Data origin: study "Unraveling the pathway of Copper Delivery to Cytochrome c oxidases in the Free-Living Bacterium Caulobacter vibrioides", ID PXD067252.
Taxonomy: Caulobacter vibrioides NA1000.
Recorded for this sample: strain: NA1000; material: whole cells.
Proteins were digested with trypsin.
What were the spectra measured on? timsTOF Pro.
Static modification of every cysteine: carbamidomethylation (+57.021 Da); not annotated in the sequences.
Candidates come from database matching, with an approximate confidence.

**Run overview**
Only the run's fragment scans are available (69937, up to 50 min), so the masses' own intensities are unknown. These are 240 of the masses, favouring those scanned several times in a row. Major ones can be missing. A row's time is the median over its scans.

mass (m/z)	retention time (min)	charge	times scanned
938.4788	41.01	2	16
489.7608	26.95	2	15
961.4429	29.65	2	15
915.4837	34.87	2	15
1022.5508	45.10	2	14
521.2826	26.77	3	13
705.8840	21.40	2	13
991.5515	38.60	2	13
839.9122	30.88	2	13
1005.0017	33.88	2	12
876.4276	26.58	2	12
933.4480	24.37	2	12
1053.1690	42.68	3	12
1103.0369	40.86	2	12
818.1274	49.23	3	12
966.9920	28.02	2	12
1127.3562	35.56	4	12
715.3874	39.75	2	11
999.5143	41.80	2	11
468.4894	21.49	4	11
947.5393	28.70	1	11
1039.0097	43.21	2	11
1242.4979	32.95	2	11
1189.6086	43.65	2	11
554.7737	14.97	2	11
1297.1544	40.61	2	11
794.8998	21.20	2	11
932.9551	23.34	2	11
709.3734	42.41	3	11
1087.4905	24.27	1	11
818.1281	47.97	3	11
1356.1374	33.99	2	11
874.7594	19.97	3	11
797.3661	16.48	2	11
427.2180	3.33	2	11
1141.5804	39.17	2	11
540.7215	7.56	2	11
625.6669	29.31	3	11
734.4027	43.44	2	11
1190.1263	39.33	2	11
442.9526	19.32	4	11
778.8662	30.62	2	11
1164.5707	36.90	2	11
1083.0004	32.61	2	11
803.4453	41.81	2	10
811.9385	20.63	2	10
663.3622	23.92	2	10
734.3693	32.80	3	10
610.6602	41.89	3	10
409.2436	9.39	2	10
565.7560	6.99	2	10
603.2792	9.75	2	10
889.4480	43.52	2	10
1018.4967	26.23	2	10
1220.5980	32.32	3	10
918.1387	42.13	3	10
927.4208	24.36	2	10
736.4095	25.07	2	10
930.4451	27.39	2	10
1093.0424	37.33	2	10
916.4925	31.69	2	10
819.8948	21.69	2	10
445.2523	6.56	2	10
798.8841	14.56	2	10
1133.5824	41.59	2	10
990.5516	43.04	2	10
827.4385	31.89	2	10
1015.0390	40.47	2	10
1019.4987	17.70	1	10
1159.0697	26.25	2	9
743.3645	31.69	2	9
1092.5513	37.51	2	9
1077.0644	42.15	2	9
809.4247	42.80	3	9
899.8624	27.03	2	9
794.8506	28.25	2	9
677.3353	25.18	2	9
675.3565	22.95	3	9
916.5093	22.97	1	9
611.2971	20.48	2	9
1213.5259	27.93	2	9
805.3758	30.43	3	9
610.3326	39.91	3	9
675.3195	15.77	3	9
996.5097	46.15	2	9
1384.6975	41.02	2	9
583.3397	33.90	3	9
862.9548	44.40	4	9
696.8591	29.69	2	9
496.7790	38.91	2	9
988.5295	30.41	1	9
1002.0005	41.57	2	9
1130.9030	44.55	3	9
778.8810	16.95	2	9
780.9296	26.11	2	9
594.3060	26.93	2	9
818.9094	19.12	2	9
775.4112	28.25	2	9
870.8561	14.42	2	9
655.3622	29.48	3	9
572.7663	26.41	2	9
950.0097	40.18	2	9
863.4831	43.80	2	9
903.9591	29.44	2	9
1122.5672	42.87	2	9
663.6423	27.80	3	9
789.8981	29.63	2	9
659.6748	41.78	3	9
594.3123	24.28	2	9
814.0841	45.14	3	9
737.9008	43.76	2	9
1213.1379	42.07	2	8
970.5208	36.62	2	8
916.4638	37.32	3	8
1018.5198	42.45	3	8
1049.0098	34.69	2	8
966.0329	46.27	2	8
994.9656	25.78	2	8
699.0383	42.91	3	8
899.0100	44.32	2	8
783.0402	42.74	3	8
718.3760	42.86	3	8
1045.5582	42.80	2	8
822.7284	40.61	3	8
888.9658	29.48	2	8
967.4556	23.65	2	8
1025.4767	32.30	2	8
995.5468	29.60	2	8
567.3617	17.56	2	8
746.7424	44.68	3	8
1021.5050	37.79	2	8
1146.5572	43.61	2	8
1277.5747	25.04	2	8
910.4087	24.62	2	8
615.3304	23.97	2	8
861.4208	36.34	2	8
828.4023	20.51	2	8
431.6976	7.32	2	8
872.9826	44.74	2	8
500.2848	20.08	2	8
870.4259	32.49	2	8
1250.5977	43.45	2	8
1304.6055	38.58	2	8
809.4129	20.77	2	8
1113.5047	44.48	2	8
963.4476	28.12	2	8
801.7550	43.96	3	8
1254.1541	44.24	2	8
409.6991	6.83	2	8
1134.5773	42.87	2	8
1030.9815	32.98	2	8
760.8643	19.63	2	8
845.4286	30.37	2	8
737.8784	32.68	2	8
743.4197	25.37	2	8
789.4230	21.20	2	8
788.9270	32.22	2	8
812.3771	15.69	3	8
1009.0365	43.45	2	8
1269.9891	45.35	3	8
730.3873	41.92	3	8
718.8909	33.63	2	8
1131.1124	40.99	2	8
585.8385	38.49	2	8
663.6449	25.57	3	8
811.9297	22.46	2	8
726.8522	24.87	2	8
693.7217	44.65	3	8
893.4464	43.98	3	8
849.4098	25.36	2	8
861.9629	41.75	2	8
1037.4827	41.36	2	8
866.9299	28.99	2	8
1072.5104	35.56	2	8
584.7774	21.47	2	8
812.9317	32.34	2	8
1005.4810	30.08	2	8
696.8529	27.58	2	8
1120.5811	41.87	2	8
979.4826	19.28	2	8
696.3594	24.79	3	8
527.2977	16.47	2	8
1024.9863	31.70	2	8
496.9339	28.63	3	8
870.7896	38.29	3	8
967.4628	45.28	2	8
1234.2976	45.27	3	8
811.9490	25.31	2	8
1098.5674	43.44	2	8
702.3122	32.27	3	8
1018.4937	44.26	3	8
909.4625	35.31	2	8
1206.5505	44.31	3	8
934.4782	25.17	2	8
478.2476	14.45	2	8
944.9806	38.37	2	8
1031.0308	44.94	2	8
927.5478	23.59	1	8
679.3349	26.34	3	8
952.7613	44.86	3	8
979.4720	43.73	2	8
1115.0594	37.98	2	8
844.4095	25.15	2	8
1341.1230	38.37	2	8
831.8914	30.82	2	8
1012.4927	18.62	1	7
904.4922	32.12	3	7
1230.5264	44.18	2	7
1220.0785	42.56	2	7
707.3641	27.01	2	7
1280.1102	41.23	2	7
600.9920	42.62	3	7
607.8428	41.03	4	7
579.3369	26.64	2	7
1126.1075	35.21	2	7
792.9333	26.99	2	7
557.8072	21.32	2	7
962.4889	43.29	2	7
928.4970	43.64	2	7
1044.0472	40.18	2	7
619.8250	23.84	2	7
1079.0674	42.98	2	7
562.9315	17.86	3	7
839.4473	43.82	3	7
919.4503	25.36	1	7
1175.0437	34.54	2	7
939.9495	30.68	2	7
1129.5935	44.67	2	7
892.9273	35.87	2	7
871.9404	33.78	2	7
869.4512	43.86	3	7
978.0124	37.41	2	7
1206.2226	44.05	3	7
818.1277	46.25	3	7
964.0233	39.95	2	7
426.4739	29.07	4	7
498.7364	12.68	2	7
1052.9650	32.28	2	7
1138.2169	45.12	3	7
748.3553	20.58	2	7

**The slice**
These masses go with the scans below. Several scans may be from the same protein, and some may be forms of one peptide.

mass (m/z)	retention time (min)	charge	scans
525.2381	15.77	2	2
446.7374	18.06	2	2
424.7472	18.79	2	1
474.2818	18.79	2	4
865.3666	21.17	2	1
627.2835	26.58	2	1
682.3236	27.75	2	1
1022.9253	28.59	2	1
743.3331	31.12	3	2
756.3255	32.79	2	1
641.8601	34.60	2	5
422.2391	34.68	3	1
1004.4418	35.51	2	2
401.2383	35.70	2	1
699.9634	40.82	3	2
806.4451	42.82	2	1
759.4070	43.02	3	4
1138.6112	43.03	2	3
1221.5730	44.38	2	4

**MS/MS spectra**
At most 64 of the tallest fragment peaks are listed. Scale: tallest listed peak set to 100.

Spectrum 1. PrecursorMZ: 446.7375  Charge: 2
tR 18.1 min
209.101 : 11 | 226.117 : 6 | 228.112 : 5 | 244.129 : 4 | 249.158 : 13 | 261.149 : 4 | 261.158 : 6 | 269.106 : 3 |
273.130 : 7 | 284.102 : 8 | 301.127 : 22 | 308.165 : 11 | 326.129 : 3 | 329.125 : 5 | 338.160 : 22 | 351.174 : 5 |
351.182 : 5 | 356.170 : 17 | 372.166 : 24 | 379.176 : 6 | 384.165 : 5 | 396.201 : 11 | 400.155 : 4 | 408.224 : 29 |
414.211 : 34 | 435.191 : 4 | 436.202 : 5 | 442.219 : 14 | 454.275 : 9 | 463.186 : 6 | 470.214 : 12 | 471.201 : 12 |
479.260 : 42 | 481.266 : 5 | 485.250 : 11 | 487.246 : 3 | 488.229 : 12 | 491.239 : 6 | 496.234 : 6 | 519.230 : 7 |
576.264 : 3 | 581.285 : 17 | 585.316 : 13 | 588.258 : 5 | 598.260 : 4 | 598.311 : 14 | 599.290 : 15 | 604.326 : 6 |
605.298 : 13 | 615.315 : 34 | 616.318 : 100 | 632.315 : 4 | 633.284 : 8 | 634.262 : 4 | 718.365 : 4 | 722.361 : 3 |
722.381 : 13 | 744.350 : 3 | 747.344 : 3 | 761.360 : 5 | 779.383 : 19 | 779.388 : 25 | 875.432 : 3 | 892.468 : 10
Proposed sequence: LYHAFNK
Match confidence: confident, 99%
Fragment ions:
261.158  y2 +NK
408.224  y3 +F
479.260  y4 +A
616.318  y5 +H
779.383  y6 +Y
414.211  b3 +LYH
485.250  b4 +A
632.315  b5 +F
244.129  y2-NH3
599.290  y5-NH3
396.201  b3-H2O
249.158  a2
604.326  a5
892.468  precursor
356.170  int. HAF
372.166  int. YHA
470.214  int. HAFN
519.230  int. YHAF

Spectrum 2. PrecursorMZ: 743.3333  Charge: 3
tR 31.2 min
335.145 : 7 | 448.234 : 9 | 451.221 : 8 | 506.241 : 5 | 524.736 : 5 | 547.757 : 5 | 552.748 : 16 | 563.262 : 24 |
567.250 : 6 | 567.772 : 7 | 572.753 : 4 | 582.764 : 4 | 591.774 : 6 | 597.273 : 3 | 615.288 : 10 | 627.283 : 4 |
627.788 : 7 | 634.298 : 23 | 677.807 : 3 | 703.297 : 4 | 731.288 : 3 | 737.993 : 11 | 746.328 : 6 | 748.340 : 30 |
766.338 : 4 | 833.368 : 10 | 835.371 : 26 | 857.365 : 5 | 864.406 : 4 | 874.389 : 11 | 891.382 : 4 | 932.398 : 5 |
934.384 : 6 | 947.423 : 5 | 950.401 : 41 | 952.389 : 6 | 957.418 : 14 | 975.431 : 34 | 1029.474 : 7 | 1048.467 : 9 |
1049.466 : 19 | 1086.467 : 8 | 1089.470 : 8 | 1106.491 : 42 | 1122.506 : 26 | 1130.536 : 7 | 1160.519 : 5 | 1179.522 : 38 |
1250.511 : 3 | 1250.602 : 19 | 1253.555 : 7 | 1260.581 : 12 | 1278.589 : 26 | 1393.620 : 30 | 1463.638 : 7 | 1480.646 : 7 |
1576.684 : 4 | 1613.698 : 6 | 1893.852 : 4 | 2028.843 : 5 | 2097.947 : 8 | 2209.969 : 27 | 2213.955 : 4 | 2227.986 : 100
Proposed sequence: AKHDYMQTFGVDSNADICR
Match confidence: confident, 99%
Fragment ions:
335.145  y2 +CR
448.234  y3 +I
563.262  y4 +D
634.298  y5 +A
748.340  y6 +N
835.371  y7 +S
950.401  y8 +D
1049.466  y9 +V
1106.491  y10 +G
1253.555  y11 +F
627.283  y11²⁺
677.807  y12²⁺ +T
1613.698  y14 +MQ
2028.843  y17 +HDY
615.288  b5
746.328  b6 +M
874.389  b7 +Q
975.431  b8 +T
1122.506  b9 +F
1179.522  b10 +G
1278.589  b11 +V
1393.620  b12 +D
1480.646  b13 +S
833.368  b15²⁺ +NA
1893.852  b17 +DI
947.423  b17²⁺
932.398  y8-H2O
1089.470  y10-NH3
597.273  b5-H2O
857.365  b7-NH3
957.418  b8-H2O
552.748  b9-H2O²⁺
1260.581  b11-H2O
1463.638  b13-NH3
1576.684  b14-H2O
1250.602  a11
2227.986  precursor

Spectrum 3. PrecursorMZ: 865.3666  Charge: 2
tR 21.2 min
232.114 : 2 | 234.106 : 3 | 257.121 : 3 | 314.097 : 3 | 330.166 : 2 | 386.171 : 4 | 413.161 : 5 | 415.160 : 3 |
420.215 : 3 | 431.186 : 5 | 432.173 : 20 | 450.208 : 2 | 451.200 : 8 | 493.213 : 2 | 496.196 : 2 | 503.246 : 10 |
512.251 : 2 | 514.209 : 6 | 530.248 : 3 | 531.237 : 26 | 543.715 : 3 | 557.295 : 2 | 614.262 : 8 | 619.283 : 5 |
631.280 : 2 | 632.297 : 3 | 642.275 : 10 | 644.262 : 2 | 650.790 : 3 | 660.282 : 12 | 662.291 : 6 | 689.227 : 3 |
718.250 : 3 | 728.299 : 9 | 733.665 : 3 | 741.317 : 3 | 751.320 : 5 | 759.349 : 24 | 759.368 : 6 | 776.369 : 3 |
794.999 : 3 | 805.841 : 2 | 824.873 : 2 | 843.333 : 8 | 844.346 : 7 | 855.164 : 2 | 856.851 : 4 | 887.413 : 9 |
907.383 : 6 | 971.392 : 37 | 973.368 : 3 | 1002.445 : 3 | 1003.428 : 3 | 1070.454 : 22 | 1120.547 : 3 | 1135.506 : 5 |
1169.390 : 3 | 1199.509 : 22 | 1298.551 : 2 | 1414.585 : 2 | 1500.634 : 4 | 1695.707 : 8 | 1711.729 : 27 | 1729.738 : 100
Proposed sequence: TQSDVEVQDNYM[Oxidation]ER
Match confidence: confident, 99%
Fragment ions:
451.200  y3 +M[Oxidation]ER
614.262  y4 +Y
728.299  y5 +N
843.333  y6 +D
971.392  y7 +Q
1070.454  y8 +V
1199.509  y9 +E
1298.551  y10 +V
1500.634  y12 +SD
432.173  b4
531.237  b5 +V
660.282  b6 +E
759.349  b7 +V
887.413  b8 +Q
1002.445  b9 +D
1135.506  y9-CH4SO
805.841  y13-H2O²⁺
514.209  b5-NH3
642.275  b6-H2O
503.246  a5
856.851  precursor-NH3²⁺
1729.738  precursor

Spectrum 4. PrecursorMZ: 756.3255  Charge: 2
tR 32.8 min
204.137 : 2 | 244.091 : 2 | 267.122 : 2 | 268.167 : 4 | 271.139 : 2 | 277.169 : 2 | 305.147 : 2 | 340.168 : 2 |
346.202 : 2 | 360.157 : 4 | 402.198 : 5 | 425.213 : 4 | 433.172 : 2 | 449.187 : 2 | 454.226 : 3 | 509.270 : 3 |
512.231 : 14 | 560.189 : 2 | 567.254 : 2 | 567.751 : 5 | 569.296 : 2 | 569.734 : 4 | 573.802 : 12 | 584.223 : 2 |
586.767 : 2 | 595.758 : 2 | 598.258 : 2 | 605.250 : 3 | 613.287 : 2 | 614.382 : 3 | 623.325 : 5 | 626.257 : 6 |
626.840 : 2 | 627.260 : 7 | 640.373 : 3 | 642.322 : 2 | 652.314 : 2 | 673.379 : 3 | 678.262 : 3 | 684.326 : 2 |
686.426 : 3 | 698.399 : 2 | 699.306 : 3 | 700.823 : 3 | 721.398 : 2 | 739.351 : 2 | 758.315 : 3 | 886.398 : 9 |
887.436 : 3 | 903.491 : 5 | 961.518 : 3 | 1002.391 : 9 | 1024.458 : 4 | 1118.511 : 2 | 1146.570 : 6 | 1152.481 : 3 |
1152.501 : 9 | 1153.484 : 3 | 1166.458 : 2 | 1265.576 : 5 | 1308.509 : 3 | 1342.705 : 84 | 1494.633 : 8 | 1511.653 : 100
Proposed sequence: DMIEHFDDYAAGK
Match confidence: confident, 99%
Fragment ions:
204.137  y2 +GK
346.202  y4 +AA
509.270  y5 +Y
886.398  y8 +FDD
512.231  y9²⁺ +H
1152.501  y10 +E
1265.576  y11 +I
360.157  b3 +DMI
626.257  b5 +EH
1166.458  b9
1308.509  b11 +AA
567.751  y10-H2O²⁺
1511.653  precursor
Likely also present: AVPVGEGAM[Oxidation]ASLIGPK [z=2] - b3 268.167, y6 614.382, y9 903.491, y14 1342.705

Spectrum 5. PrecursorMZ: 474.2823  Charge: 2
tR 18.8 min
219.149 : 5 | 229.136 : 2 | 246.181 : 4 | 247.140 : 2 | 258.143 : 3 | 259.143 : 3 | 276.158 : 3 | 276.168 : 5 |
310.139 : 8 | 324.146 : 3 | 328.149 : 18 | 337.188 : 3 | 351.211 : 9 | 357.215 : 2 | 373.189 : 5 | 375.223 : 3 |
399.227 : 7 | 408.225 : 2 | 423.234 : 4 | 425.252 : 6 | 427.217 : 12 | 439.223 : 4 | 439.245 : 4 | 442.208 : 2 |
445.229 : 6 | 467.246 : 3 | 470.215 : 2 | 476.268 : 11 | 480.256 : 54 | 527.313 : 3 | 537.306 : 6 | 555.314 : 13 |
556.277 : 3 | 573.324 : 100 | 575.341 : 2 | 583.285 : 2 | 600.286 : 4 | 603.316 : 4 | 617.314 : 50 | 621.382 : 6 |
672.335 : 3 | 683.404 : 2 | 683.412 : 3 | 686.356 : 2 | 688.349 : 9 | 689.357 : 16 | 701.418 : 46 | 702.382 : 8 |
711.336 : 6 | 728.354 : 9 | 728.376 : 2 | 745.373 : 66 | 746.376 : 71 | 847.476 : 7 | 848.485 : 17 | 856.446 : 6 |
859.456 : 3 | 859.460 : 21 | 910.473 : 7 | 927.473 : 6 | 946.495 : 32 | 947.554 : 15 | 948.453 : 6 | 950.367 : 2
Proposed sequence: VFKPTEVK
Match confidence: confident, 99%
Fragment ions:
246.181  y2 +VK
375.223  y3 +E
476.268  y4 +T
573.324  y5 +P
701.418  y6 +K
351.211  y6²⁺
848.485  y7 +F
247.140  b2 +VF
702.382  b6
357.215  y3-H2O
555.314  y5-H2O
683.412  y6-H2O
229.136  b2-H2O
219.149  a2
947.554  precursor
310.139  int. PTE-H2O
328.149  int. PTE
427.217  int. PTEV
Likely also present: SLGAHGFTR [z=2] - b3 258.143, y2 276.168, y3 423.234, y4 480.256, y5 617.314, y6 688.349, y7 745.373

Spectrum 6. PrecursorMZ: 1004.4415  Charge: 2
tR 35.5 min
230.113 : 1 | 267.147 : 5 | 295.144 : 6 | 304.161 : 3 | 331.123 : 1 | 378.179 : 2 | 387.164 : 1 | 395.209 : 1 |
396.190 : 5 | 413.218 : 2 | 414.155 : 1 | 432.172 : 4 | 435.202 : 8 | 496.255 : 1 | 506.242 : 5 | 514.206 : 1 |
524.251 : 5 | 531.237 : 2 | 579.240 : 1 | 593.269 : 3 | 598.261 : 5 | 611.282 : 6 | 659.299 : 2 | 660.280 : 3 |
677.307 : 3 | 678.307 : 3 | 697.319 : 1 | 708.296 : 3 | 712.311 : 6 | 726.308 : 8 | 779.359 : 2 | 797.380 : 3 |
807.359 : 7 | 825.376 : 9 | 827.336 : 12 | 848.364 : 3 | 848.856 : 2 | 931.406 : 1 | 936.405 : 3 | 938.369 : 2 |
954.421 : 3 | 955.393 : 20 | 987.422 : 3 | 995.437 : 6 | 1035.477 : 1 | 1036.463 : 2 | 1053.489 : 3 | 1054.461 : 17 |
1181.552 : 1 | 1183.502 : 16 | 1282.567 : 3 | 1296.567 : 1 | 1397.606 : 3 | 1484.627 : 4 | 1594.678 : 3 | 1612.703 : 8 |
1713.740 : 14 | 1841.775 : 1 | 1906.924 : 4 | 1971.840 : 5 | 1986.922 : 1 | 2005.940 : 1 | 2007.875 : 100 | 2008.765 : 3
Proposed sequence: FFTQSDVEVQDNYMER
Match confidence: confident, 99%
Fragment ions:
304.161  y2 +ER
435.202  y3 +M
598.261  y4 +Y
712.311  y5 +N
827.336  y6 +D
955.393  y7 +Q
1054.461  y8 +V
1183.502  y9 +E
1282.567  y10 +V
1397.606  y11 +D
1484.627  y12 +S
1612.703  y13 +Q
1713.740  y14 +T
295.144  b2 +FF
396.190  b3 +T
524.251  b4 +Q
611.282  b5 +S
726.308  b6 +D
825.376  b7 +V
954.421  b8 +E
1053.489  b9 +V
1181.552  b10 +Q
1296.567  b11 +D
938.369  y7-NH3
1594.678  y13-H2O
848.364  y14-H2O²⁺
848.856  y14-NH3²⁺
378.179  b3-H2O
506.242  b4-H2O
593.269  b5-H2O
708.296  b6-H2O
807.359  b7-H2O
936.405  b8-H2O
1035.477  b9-H2O
1036.463  b9-NH3
267.147  a2
496.255  a4
797.380  a7
995.437  precursor-H2O²⁺
2007.875  precursor
230.113  int. TQ
331.123  int. QSD
432.172  int. TQSD

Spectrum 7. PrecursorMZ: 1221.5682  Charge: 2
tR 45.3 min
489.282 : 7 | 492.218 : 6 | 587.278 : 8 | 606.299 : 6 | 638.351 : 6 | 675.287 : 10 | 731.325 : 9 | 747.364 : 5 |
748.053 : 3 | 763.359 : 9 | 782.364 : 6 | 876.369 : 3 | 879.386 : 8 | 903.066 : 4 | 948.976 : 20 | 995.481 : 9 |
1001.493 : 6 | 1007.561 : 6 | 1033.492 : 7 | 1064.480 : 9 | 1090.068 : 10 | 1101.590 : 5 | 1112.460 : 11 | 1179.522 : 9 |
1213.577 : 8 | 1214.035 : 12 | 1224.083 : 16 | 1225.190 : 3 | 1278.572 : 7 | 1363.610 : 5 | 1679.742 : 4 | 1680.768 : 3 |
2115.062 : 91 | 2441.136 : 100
Proposed sequence: no peptide assigned

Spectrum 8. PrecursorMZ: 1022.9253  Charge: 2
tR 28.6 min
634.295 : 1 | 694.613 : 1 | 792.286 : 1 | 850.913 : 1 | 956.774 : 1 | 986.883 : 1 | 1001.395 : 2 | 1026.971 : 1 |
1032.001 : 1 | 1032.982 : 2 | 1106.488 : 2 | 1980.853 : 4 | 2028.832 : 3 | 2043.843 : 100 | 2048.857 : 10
Compared with scan 2, the neutral mass is about 183.14 Da lighter. Recurring here: scan 2's y5 and y10. Moved by the same mass: that scan's b8 to 792.286 (b6 here).
Proposed sequence: HDYM[Oxidation]QTFGVDSNADICR
Match confidence: possible, 60%
Other possibilities: another sequence or form, possible, 40%
Fragment ions:
634.295  y5
1106.488  y10
792.286  b6

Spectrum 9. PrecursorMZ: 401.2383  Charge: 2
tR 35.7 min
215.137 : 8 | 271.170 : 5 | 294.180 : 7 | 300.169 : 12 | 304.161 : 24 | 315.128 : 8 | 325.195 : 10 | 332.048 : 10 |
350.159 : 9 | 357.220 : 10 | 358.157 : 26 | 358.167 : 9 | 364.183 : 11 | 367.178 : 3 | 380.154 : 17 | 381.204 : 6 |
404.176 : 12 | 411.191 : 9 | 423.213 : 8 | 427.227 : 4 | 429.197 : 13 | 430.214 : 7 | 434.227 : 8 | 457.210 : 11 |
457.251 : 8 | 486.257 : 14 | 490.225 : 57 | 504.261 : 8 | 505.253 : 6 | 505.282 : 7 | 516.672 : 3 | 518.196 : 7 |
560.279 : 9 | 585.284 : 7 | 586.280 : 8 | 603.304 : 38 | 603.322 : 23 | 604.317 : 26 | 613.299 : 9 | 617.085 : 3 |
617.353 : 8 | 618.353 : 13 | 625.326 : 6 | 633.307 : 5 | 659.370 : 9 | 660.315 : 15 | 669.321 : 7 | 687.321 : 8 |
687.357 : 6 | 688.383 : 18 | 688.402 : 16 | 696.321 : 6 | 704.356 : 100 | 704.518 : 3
Proposed sequence: unassigned

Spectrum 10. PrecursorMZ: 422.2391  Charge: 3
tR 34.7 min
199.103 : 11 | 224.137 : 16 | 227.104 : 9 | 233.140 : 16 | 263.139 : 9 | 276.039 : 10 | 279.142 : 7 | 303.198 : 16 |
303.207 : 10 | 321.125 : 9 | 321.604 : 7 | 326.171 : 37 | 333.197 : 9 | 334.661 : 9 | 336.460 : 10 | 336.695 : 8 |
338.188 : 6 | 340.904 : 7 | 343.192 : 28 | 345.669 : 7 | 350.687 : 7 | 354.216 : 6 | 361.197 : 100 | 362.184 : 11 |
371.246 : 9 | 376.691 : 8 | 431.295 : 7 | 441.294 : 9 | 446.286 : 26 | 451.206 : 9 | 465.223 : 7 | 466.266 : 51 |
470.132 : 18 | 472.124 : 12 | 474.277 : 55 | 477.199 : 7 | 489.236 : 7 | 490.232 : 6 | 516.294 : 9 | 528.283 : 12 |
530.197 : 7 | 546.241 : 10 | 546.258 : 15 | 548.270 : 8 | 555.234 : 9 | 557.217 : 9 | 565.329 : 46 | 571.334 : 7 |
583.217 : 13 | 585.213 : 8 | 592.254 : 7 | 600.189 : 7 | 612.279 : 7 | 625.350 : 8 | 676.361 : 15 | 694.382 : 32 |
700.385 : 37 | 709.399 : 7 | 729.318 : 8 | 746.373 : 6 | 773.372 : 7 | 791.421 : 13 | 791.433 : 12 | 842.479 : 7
Proposed sequence: no reliable match

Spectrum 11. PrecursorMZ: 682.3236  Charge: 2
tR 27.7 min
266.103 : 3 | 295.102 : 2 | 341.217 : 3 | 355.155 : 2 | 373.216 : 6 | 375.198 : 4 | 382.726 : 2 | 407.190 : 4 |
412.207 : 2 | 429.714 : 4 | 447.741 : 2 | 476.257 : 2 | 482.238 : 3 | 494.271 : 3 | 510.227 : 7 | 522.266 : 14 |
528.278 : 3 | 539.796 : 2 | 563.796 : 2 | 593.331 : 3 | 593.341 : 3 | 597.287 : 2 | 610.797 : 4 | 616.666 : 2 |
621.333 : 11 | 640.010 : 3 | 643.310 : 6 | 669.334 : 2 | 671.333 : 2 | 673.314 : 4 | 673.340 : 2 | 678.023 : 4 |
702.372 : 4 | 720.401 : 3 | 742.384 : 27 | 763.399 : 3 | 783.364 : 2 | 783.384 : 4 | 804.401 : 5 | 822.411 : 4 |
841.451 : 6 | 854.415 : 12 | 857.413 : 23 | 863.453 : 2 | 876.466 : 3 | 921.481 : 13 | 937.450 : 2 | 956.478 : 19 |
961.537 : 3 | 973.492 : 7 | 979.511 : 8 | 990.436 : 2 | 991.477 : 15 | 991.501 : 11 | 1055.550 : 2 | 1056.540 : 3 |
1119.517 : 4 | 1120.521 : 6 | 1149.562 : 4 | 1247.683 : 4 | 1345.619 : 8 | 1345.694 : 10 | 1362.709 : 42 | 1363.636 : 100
Proposed sequence: SGVEHANFFEAR
Match confidence: probable, 90%
Fragment ions:
375.198  y3 +EAR
522.266  y4 +F
669.334  y5 +F
783.384  y6 +N
854.415  y7 +A
991.477  y8 +H
1120.521  y9 +E
510.227  b5
355.155  b4-H2O
482.238  a5
673.314  precursor-H2O²⁺
1363.636  precursor

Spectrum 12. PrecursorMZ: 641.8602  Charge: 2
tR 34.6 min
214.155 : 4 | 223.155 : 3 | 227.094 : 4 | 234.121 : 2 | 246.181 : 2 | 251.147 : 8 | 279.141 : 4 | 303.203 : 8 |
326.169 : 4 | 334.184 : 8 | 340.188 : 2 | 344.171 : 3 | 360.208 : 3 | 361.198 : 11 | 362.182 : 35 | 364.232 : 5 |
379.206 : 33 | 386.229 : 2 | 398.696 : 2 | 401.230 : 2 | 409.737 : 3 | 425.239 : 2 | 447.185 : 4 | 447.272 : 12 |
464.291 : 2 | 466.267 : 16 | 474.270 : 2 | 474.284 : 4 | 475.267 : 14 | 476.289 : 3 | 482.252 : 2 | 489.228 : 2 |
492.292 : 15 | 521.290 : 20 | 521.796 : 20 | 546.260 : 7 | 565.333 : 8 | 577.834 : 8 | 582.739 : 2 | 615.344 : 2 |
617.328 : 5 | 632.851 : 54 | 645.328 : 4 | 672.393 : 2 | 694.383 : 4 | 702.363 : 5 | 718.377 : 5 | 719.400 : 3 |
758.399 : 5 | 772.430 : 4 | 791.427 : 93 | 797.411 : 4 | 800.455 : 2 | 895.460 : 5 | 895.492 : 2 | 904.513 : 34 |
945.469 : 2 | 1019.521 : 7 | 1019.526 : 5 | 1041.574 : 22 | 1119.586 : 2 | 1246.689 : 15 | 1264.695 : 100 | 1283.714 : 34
Proposed sequence: QLHLPEVYGVK
Match confidence: confident, 99%
Fragment ions:
246.181  y2 +VK
303.203  y3 +G
466.267  y4 +Y
565.333  y5 +V
694.383  y6 +E
791.427  y7 +P
904.513  y8 +L
1041.574  y9 +H
521.290  y9²⁺
577.834  y10²⁺ +L
379.206  b3 +QLH
492.292  b4 +L
361.198  b3-H2O
362.182  b3-NH3
474.284  b4-H2O
475.267  b4-NH3
482.252  b8-NH3²⁺
1019.526  b9-H2O
1119.586  b10-NH3
214.155  a2
632.851  precursor-H2O²⁺
326.169  int. PEV
340.188  int. LPE
364.232  int. LHL
645.328  int. PEVYGV
521.796  y9²⁺ iso1

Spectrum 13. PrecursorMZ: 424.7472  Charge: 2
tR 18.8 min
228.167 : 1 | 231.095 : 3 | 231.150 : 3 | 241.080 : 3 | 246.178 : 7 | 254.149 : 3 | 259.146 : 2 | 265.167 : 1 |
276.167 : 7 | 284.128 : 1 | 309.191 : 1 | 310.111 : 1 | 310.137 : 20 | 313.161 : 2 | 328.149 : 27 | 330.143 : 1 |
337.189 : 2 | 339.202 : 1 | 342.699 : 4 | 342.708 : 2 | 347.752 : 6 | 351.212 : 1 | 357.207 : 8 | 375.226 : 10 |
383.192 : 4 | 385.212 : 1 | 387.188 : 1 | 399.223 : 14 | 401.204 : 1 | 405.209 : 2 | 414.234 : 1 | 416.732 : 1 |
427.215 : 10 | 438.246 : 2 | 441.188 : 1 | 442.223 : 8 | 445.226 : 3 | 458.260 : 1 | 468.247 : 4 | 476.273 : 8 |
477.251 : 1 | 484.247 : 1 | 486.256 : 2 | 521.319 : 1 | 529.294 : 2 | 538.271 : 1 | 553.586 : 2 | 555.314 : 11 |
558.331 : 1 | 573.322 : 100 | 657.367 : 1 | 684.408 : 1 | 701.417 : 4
Against scan 5, this peptide measures about 99.07 Da lighter. Recurring here: that scan's y2, y3, y4, y5, y6 and y6²⁺.
Proposed sequence: FKPTEVK
Match confidence: confident, 98%
Fragment ions:
246.178  y2 +VK
375.226  y3 +E
476.273  y4 +T
573.322  y5 +P
701.417  y6 +K
351.212  y6²⁺
276.167  b2 +FK
357.207  y3-H2O
458.260  y4-H2O
555.314  y5-H2O
342.699  y6-NH3²⁺
259.146  b2-NH3
231.095  int. TE
310.137  int. PTE-H2O
328.149  int. PTE
427.215  int. PTEV

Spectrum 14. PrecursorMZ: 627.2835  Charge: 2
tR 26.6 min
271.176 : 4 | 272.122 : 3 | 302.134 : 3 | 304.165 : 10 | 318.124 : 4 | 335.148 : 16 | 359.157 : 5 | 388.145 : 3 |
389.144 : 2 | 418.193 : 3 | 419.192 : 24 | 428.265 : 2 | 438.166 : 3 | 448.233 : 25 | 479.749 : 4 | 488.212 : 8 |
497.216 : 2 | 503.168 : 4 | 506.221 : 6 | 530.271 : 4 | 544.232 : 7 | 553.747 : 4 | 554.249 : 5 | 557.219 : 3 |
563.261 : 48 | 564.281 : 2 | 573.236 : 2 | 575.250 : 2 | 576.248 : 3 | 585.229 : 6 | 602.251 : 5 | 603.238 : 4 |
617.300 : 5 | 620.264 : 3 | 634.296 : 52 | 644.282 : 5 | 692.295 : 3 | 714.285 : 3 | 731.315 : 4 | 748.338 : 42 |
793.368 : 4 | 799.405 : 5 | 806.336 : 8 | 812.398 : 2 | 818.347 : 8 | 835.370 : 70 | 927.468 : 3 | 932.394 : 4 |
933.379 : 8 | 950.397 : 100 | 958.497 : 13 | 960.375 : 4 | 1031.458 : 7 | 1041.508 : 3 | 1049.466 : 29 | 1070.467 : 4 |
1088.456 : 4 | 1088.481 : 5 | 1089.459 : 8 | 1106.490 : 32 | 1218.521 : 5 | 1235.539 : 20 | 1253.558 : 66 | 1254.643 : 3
Compared with scan 2, the neutral mass is about 974.43 Da lighter. Recurring here: that scan's y3, y4, y5, y6, y7, y8, y9 and y10. Moved by the same mass: scan 2's b11 to 304.165 (b3 here), b12 to 419.192 (b4 here), b13 to 506.221 (b5 here).
Proposed sequence: FGVDSNADICR
Match confidence: confident, 99%
Fragment ions:
335.148  y2 +CR
448.233  y3 +I
563.261  y4 +D
634.296  y5 +A
748.338  y6 +N
835.370  y7 +S
418.193  y7²⁺
950.397  y8 +D
1049.466  y9 +V
1106.490  y10 +G
553.747  y10²⁺
304.165  b3 +FGV
419.192  b4 +D
506.221  b5 +S
620.264  b6 +N
806.336  b8 +AD
318.124  y2-NH3
731.315  y6-NH3
818.347  y7-NH3
932.394  y8-H2O
933.379  y8-NH3
1031.458  y9-H2O
1088.481  y10-H2O
1089.459  y10-NH3
488.212  b5-H2O
602.251  b6-H2O
603.238  b6-NH3
1253.558  precursor
272.122  int. GVD
302.134  int. VDS
359.157  int. GVDS
388.145  int. DSNA
554.249  y10²⁺ iso1

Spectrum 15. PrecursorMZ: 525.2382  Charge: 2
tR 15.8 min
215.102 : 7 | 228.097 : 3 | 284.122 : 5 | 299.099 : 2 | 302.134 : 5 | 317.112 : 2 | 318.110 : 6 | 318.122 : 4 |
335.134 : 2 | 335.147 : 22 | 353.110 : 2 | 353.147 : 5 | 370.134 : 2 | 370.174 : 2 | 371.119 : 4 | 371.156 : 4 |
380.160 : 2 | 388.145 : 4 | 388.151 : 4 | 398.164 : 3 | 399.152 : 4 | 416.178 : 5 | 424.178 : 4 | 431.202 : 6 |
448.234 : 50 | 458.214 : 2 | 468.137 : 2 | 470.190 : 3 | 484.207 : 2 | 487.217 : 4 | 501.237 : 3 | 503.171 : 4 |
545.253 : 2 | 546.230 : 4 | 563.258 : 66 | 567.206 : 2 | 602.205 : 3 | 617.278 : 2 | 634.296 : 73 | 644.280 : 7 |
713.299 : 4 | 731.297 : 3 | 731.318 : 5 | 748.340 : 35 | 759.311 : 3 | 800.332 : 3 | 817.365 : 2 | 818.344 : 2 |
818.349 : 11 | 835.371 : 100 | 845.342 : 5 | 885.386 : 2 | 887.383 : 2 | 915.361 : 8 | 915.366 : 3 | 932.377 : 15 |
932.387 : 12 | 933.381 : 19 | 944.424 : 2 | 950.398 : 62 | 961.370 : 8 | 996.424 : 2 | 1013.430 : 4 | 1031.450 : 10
Relative to scan 14, the neutral mass is about 204.09 Da lighter. Recurring here: that scan's y2, y3, y4, y5, y6, y7 and y8. Shifted by that mass: scan 14's b4 to 215.102 (b2 here), b5 to 302.134 (b3 here), b6 to 416.178 (b4 here).
Proposed sequence: VDSNADICR
Match confidence: confident, 99%
Fragment ions:
335.147  y2 +CR
448.234  y3 +I
563.258  y4 +D
634.296  y5 +A
748.340  y6 +N
835.371  y7 +S
950.398  y8 +D
215.102  b2 +VD
302.134  b3 +S
416.178  b4 +N
487.217  b5 +A
318.122  y2-NH3
431.202  y3-NH3
545.253  y4-H2O
546.230  y4-NH3
731.318  y6-NH3
817.365  y7-H2O
818.344  y7-NH3
932.387  y8-H2O
933.381  y8-NH3
284.122  b3-H2O
398.164  b4-H2O
399.152  b4-NH3
470.190  b5-NH3
388.145  int. DSNA

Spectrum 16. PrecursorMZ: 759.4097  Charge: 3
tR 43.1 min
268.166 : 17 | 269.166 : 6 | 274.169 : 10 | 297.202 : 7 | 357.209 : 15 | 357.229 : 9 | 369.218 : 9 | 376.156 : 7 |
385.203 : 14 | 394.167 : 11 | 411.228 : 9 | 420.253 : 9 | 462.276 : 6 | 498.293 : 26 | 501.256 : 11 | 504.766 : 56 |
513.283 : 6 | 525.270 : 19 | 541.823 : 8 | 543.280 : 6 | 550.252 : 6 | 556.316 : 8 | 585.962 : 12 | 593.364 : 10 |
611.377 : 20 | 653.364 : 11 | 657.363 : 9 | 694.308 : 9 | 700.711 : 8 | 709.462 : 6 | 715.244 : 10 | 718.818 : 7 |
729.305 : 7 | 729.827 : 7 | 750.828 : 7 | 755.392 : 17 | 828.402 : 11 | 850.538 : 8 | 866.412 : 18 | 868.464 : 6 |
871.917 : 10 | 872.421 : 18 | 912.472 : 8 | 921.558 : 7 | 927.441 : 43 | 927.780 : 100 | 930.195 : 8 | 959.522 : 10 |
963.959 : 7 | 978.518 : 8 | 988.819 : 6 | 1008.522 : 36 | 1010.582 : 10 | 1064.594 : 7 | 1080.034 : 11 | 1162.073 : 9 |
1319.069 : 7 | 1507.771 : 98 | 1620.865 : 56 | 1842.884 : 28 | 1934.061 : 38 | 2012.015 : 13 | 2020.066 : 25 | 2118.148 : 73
Proposed sequence: SAPSSLILPGLMTPSGGYKPFR
Match confidence: probable, 90%
Fragment ions:
274.169  y4²⁺
1008.522  y9
504.766  y9²⁺
1507.771  y14
1620.865  y15 +L
1934.061  y18 +SLI
2118.148  y20 +PS
543.280  b6
525.270  b6-H2O
268.166  int. LPG
498.293  int. PSSLI
611.377  int. PSSLIL

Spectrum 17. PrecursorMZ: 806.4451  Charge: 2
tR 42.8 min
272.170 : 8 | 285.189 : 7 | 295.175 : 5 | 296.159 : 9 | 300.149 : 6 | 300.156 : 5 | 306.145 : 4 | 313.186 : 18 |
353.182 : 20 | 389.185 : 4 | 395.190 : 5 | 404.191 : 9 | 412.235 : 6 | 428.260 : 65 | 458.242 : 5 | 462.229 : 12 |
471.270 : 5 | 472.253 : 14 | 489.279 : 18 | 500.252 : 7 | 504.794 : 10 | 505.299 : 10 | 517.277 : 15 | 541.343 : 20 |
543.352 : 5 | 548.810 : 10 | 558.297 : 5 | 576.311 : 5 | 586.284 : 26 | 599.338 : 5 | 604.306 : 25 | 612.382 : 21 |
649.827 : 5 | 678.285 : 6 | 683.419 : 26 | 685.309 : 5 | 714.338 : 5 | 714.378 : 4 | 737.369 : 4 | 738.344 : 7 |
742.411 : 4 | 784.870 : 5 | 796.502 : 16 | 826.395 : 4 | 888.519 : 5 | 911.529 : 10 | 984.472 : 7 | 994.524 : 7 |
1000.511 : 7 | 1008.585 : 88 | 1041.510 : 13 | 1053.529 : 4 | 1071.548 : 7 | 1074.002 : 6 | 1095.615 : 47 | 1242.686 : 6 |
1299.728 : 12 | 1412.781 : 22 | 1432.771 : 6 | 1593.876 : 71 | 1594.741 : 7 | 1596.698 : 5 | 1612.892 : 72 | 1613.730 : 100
Proposed sequence: QALGFSPDLAALPGVR
Match confidence: confident, 99%
Fragment ions:
428.260  y4
541.343  y5 +L
612.382  y6 +A
683.419  y7 +A
796.502  y8 +L
911.529  y9 +D
1008.585  y10 +P
504.794  y10²⁺
1095.615  y11 +S
1242.686  y12 +F
1412.781  y14 +LG
742.411  y15²⁺ +A
313.186  b3 +QAL
517.277  b5 +GF
604.306  b6 +S
1000.511  b10
1071.548  b11 +A
295.175  b3-H2O
296.159  b3-NH3
353.182  b4-NH3
500.252  b5-NH3
1053.529  b11-H2O
285.189  a3
489.279  a5
576.311  a6
300.156  int. DLA
505.299  y10²⁺ iso1

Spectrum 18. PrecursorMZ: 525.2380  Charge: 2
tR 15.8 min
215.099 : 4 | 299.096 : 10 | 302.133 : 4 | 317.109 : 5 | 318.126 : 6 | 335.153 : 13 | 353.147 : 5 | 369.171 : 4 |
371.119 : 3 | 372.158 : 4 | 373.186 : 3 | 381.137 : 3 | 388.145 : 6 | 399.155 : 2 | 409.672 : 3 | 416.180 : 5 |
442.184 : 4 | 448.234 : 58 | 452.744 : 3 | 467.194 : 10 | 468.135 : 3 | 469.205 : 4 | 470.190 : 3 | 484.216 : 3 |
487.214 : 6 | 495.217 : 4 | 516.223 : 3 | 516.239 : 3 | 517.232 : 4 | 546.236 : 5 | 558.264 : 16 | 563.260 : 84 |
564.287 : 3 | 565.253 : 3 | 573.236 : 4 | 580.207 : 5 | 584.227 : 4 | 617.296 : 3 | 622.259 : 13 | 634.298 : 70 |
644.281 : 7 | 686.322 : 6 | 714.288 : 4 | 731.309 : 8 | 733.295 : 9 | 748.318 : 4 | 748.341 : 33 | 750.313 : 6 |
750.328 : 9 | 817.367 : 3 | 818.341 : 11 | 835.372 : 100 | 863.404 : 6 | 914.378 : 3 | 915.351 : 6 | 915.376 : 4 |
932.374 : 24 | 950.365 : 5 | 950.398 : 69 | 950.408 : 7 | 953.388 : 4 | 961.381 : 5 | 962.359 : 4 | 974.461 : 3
The same precursor as scan 15 and at about the same time. The peaks in common include that scan's b5, y2, y3, y4, y5, y6, y7 and y8.
Proposed sequence: VDSNADICR
Match confidence: confident, 99%
Fragment ions:
335.153  y2 +CR
448.234  y3 +I
563.260  y4 +D
634.298  y5 +A
748.341  y6 +N
835.372  y7 +S
950.398  y8 +D
215.099  b2 +VD
302.133  b3 +S
416.180  b4 +N
487.214  b5 +A
318.126  y2-NH3
546.236  y4-NH3
731.309  y6-NH3
817.367  y7-H2O
818.341  y7-NH3
409.672  y7-NH3²⁺
467.194  y8-NH3²⁺
399.155  b4-NH3
469.205  b5-H2O
470.190  b5-NH3
584.227  b6-H2O
299.096  int. DSN-H2O
317.109  int. DSN
388.145  int. DSNA

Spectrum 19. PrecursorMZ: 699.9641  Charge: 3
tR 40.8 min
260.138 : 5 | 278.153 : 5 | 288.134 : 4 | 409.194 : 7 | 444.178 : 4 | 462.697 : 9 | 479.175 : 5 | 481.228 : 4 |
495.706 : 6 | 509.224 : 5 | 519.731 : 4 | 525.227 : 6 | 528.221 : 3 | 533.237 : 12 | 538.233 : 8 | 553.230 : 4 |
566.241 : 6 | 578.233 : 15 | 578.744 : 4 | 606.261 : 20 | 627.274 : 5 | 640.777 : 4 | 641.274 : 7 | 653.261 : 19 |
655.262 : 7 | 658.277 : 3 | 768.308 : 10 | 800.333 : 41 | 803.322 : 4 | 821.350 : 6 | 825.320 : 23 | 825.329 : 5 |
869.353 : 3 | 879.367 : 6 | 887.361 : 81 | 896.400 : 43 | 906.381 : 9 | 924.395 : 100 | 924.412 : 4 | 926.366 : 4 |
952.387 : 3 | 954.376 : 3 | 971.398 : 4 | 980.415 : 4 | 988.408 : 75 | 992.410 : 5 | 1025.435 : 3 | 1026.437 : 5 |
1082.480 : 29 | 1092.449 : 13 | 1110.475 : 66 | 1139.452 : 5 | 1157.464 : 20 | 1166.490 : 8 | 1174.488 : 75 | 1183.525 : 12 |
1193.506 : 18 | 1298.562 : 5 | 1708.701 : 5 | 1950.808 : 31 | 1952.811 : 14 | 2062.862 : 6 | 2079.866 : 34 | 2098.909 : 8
Proposed sequence: GQWHGSDGVWTSFDEMMK
Match confidence: confident, 99%
Fragment ions:
278.153  y2 +MK
409.194  y3 +M
538.233  y4 +E
653.261  y5 +D
800.333  y6 +F
887.361  y7 +S
444.178  y7²⁺
988.408  y8 +T
1174.488  y9 +W
509.224  b4
566.241  b5 +G
768.308  b7 +SD
825.329  b8 +G
924.395  b9 +V
462.697  b9²⁺
1110.475  b10 +W
606.261  b11²⁺ +T
1298.562  b12 +S
869.353  y7-H2O
971.398  y8-NH3
1157.464  y9-NH3
578.744  y9-H2O²⁺
1708.701  y15-H2O
906.381  b9-H2O
1092.449  b10-H2O
1193.506  b11-H2O
640.777  b12-H2O²⁺
641.274  b12-NH3²⁺
481.228  a4
896.400  a9
1082.480  a10
260.138  int. WT-CO
288.134  int. WT
479.175  int. SFDE

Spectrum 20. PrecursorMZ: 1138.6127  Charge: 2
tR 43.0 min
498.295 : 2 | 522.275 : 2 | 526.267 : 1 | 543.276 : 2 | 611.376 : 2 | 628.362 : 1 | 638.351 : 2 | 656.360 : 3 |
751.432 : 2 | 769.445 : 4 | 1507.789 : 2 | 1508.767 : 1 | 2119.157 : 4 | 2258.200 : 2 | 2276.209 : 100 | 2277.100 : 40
Proposed sequence: SAPSSLILPGLMTPSGGYKPFR
Match confidence: possible, 60%
Other possibilities: another sequence or form, possible, 40%
Fragment ions:
1507.789  y14
543.276  b6
656.360  b7 +I
769.445  b8 +L
638.351  b7-H2O
751.432  b8-H2O
2276.209  precursor

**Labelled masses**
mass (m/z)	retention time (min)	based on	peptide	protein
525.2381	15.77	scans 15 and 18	VDSNADICR	Ribonucleoside-diphosphate reductase subunit beta (A0A0H3C4U9)
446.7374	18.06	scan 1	LYHAFNK	Ribonucleoside-diphosphate reductase subunit beta (A0A0H3C4U9)
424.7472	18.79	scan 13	FKPTEVK	Ribonucleoside-diphosphate reductase subunit beta (A0A0H3C4U9)
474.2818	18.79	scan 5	VFKPTEVK	Ribonucleoside-diphosphate reductase subunit beta (A0A0H3C4U9)
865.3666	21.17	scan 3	TQSDVEVQDNYM[Oxidation]ER	Ribonucleoside-diphosphate reductase subunit beta (A0A0H3C4U9)
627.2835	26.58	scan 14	FGVDSNADICR	Ribonucleoside-diphosphate reductase subunit beta (A0A0H3C4U9)
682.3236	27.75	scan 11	SGVEHANFFEAR	Ribonucleoside-diphosphate reductase subunit beta (A0A0H3C4U9)
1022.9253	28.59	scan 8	HDYM[Oxidation]QTFGVDSNADICR (uncertain)	Ribonucleoside-diphosphate reductase subunit beta (A0A0H3C4U9), if the peptide is right
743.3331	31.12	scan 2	AKHDYMQTFGVDSNADICR	Ribonucleoside-diphosphate reductase subunit beta (A0A0H3C4U9)
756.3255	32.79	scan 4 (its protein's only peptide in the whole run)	DMIEHFDDYAAGK	Uncharacterized protein (A0A0H3CDM1) (rests on one peptide)
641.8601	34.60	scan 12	QLHLPEVYGVK	Ribonucleoside-diphosphate reductase subunit beta (A0A0H3C4U9)
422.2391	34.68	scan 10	not assigned	-
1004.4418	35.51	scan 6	FFTQSDVEVQDNYMER	Ribonucleoside-diphosphate reductase subunit beta (A0A0H3C4U9)
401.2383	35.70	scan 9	not assigned	-
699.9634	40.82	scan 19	GQWHGSDGVWTSFDEMMK	Ribonucleoside-diphosphate reductase subunit beta (A0A0H3C4U9)
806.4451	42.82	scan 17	QALGFSPDLAALPGVR	Capsular polysaccharide biosynthesis protein (A0A0H3C7I7)
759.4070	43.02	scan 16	SAPSSLILPGLMTPSGGYKPFR	Ribonucleoside-diphosphate reductase subunit beta (A0A0H3C4U9)
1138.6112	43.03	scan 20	SAPSSLILPGLMTPSGGYKPFR (uncertain)	Ribonucleoside-diphosphate reductase subunit beta (A0A0H3C4U9), if the peptide is right
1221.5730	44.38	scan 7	not assigned	-

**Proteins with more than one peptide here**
- Scans 1, 2, 3, 5, 6, 11, 12, 13, 14, 15, 16, 18 and 19: 12 peptides of Ribonucleoside-diphosphate reductase subunit beta (CCNA_00261, A0A0H3C4U9). These scans cover residues 2-23, 71-86, 90-97, 139-157, 211-217, 276-286, 298-309 and 320-337 of its 347 residues. Scans 8 and 20 may belong here too.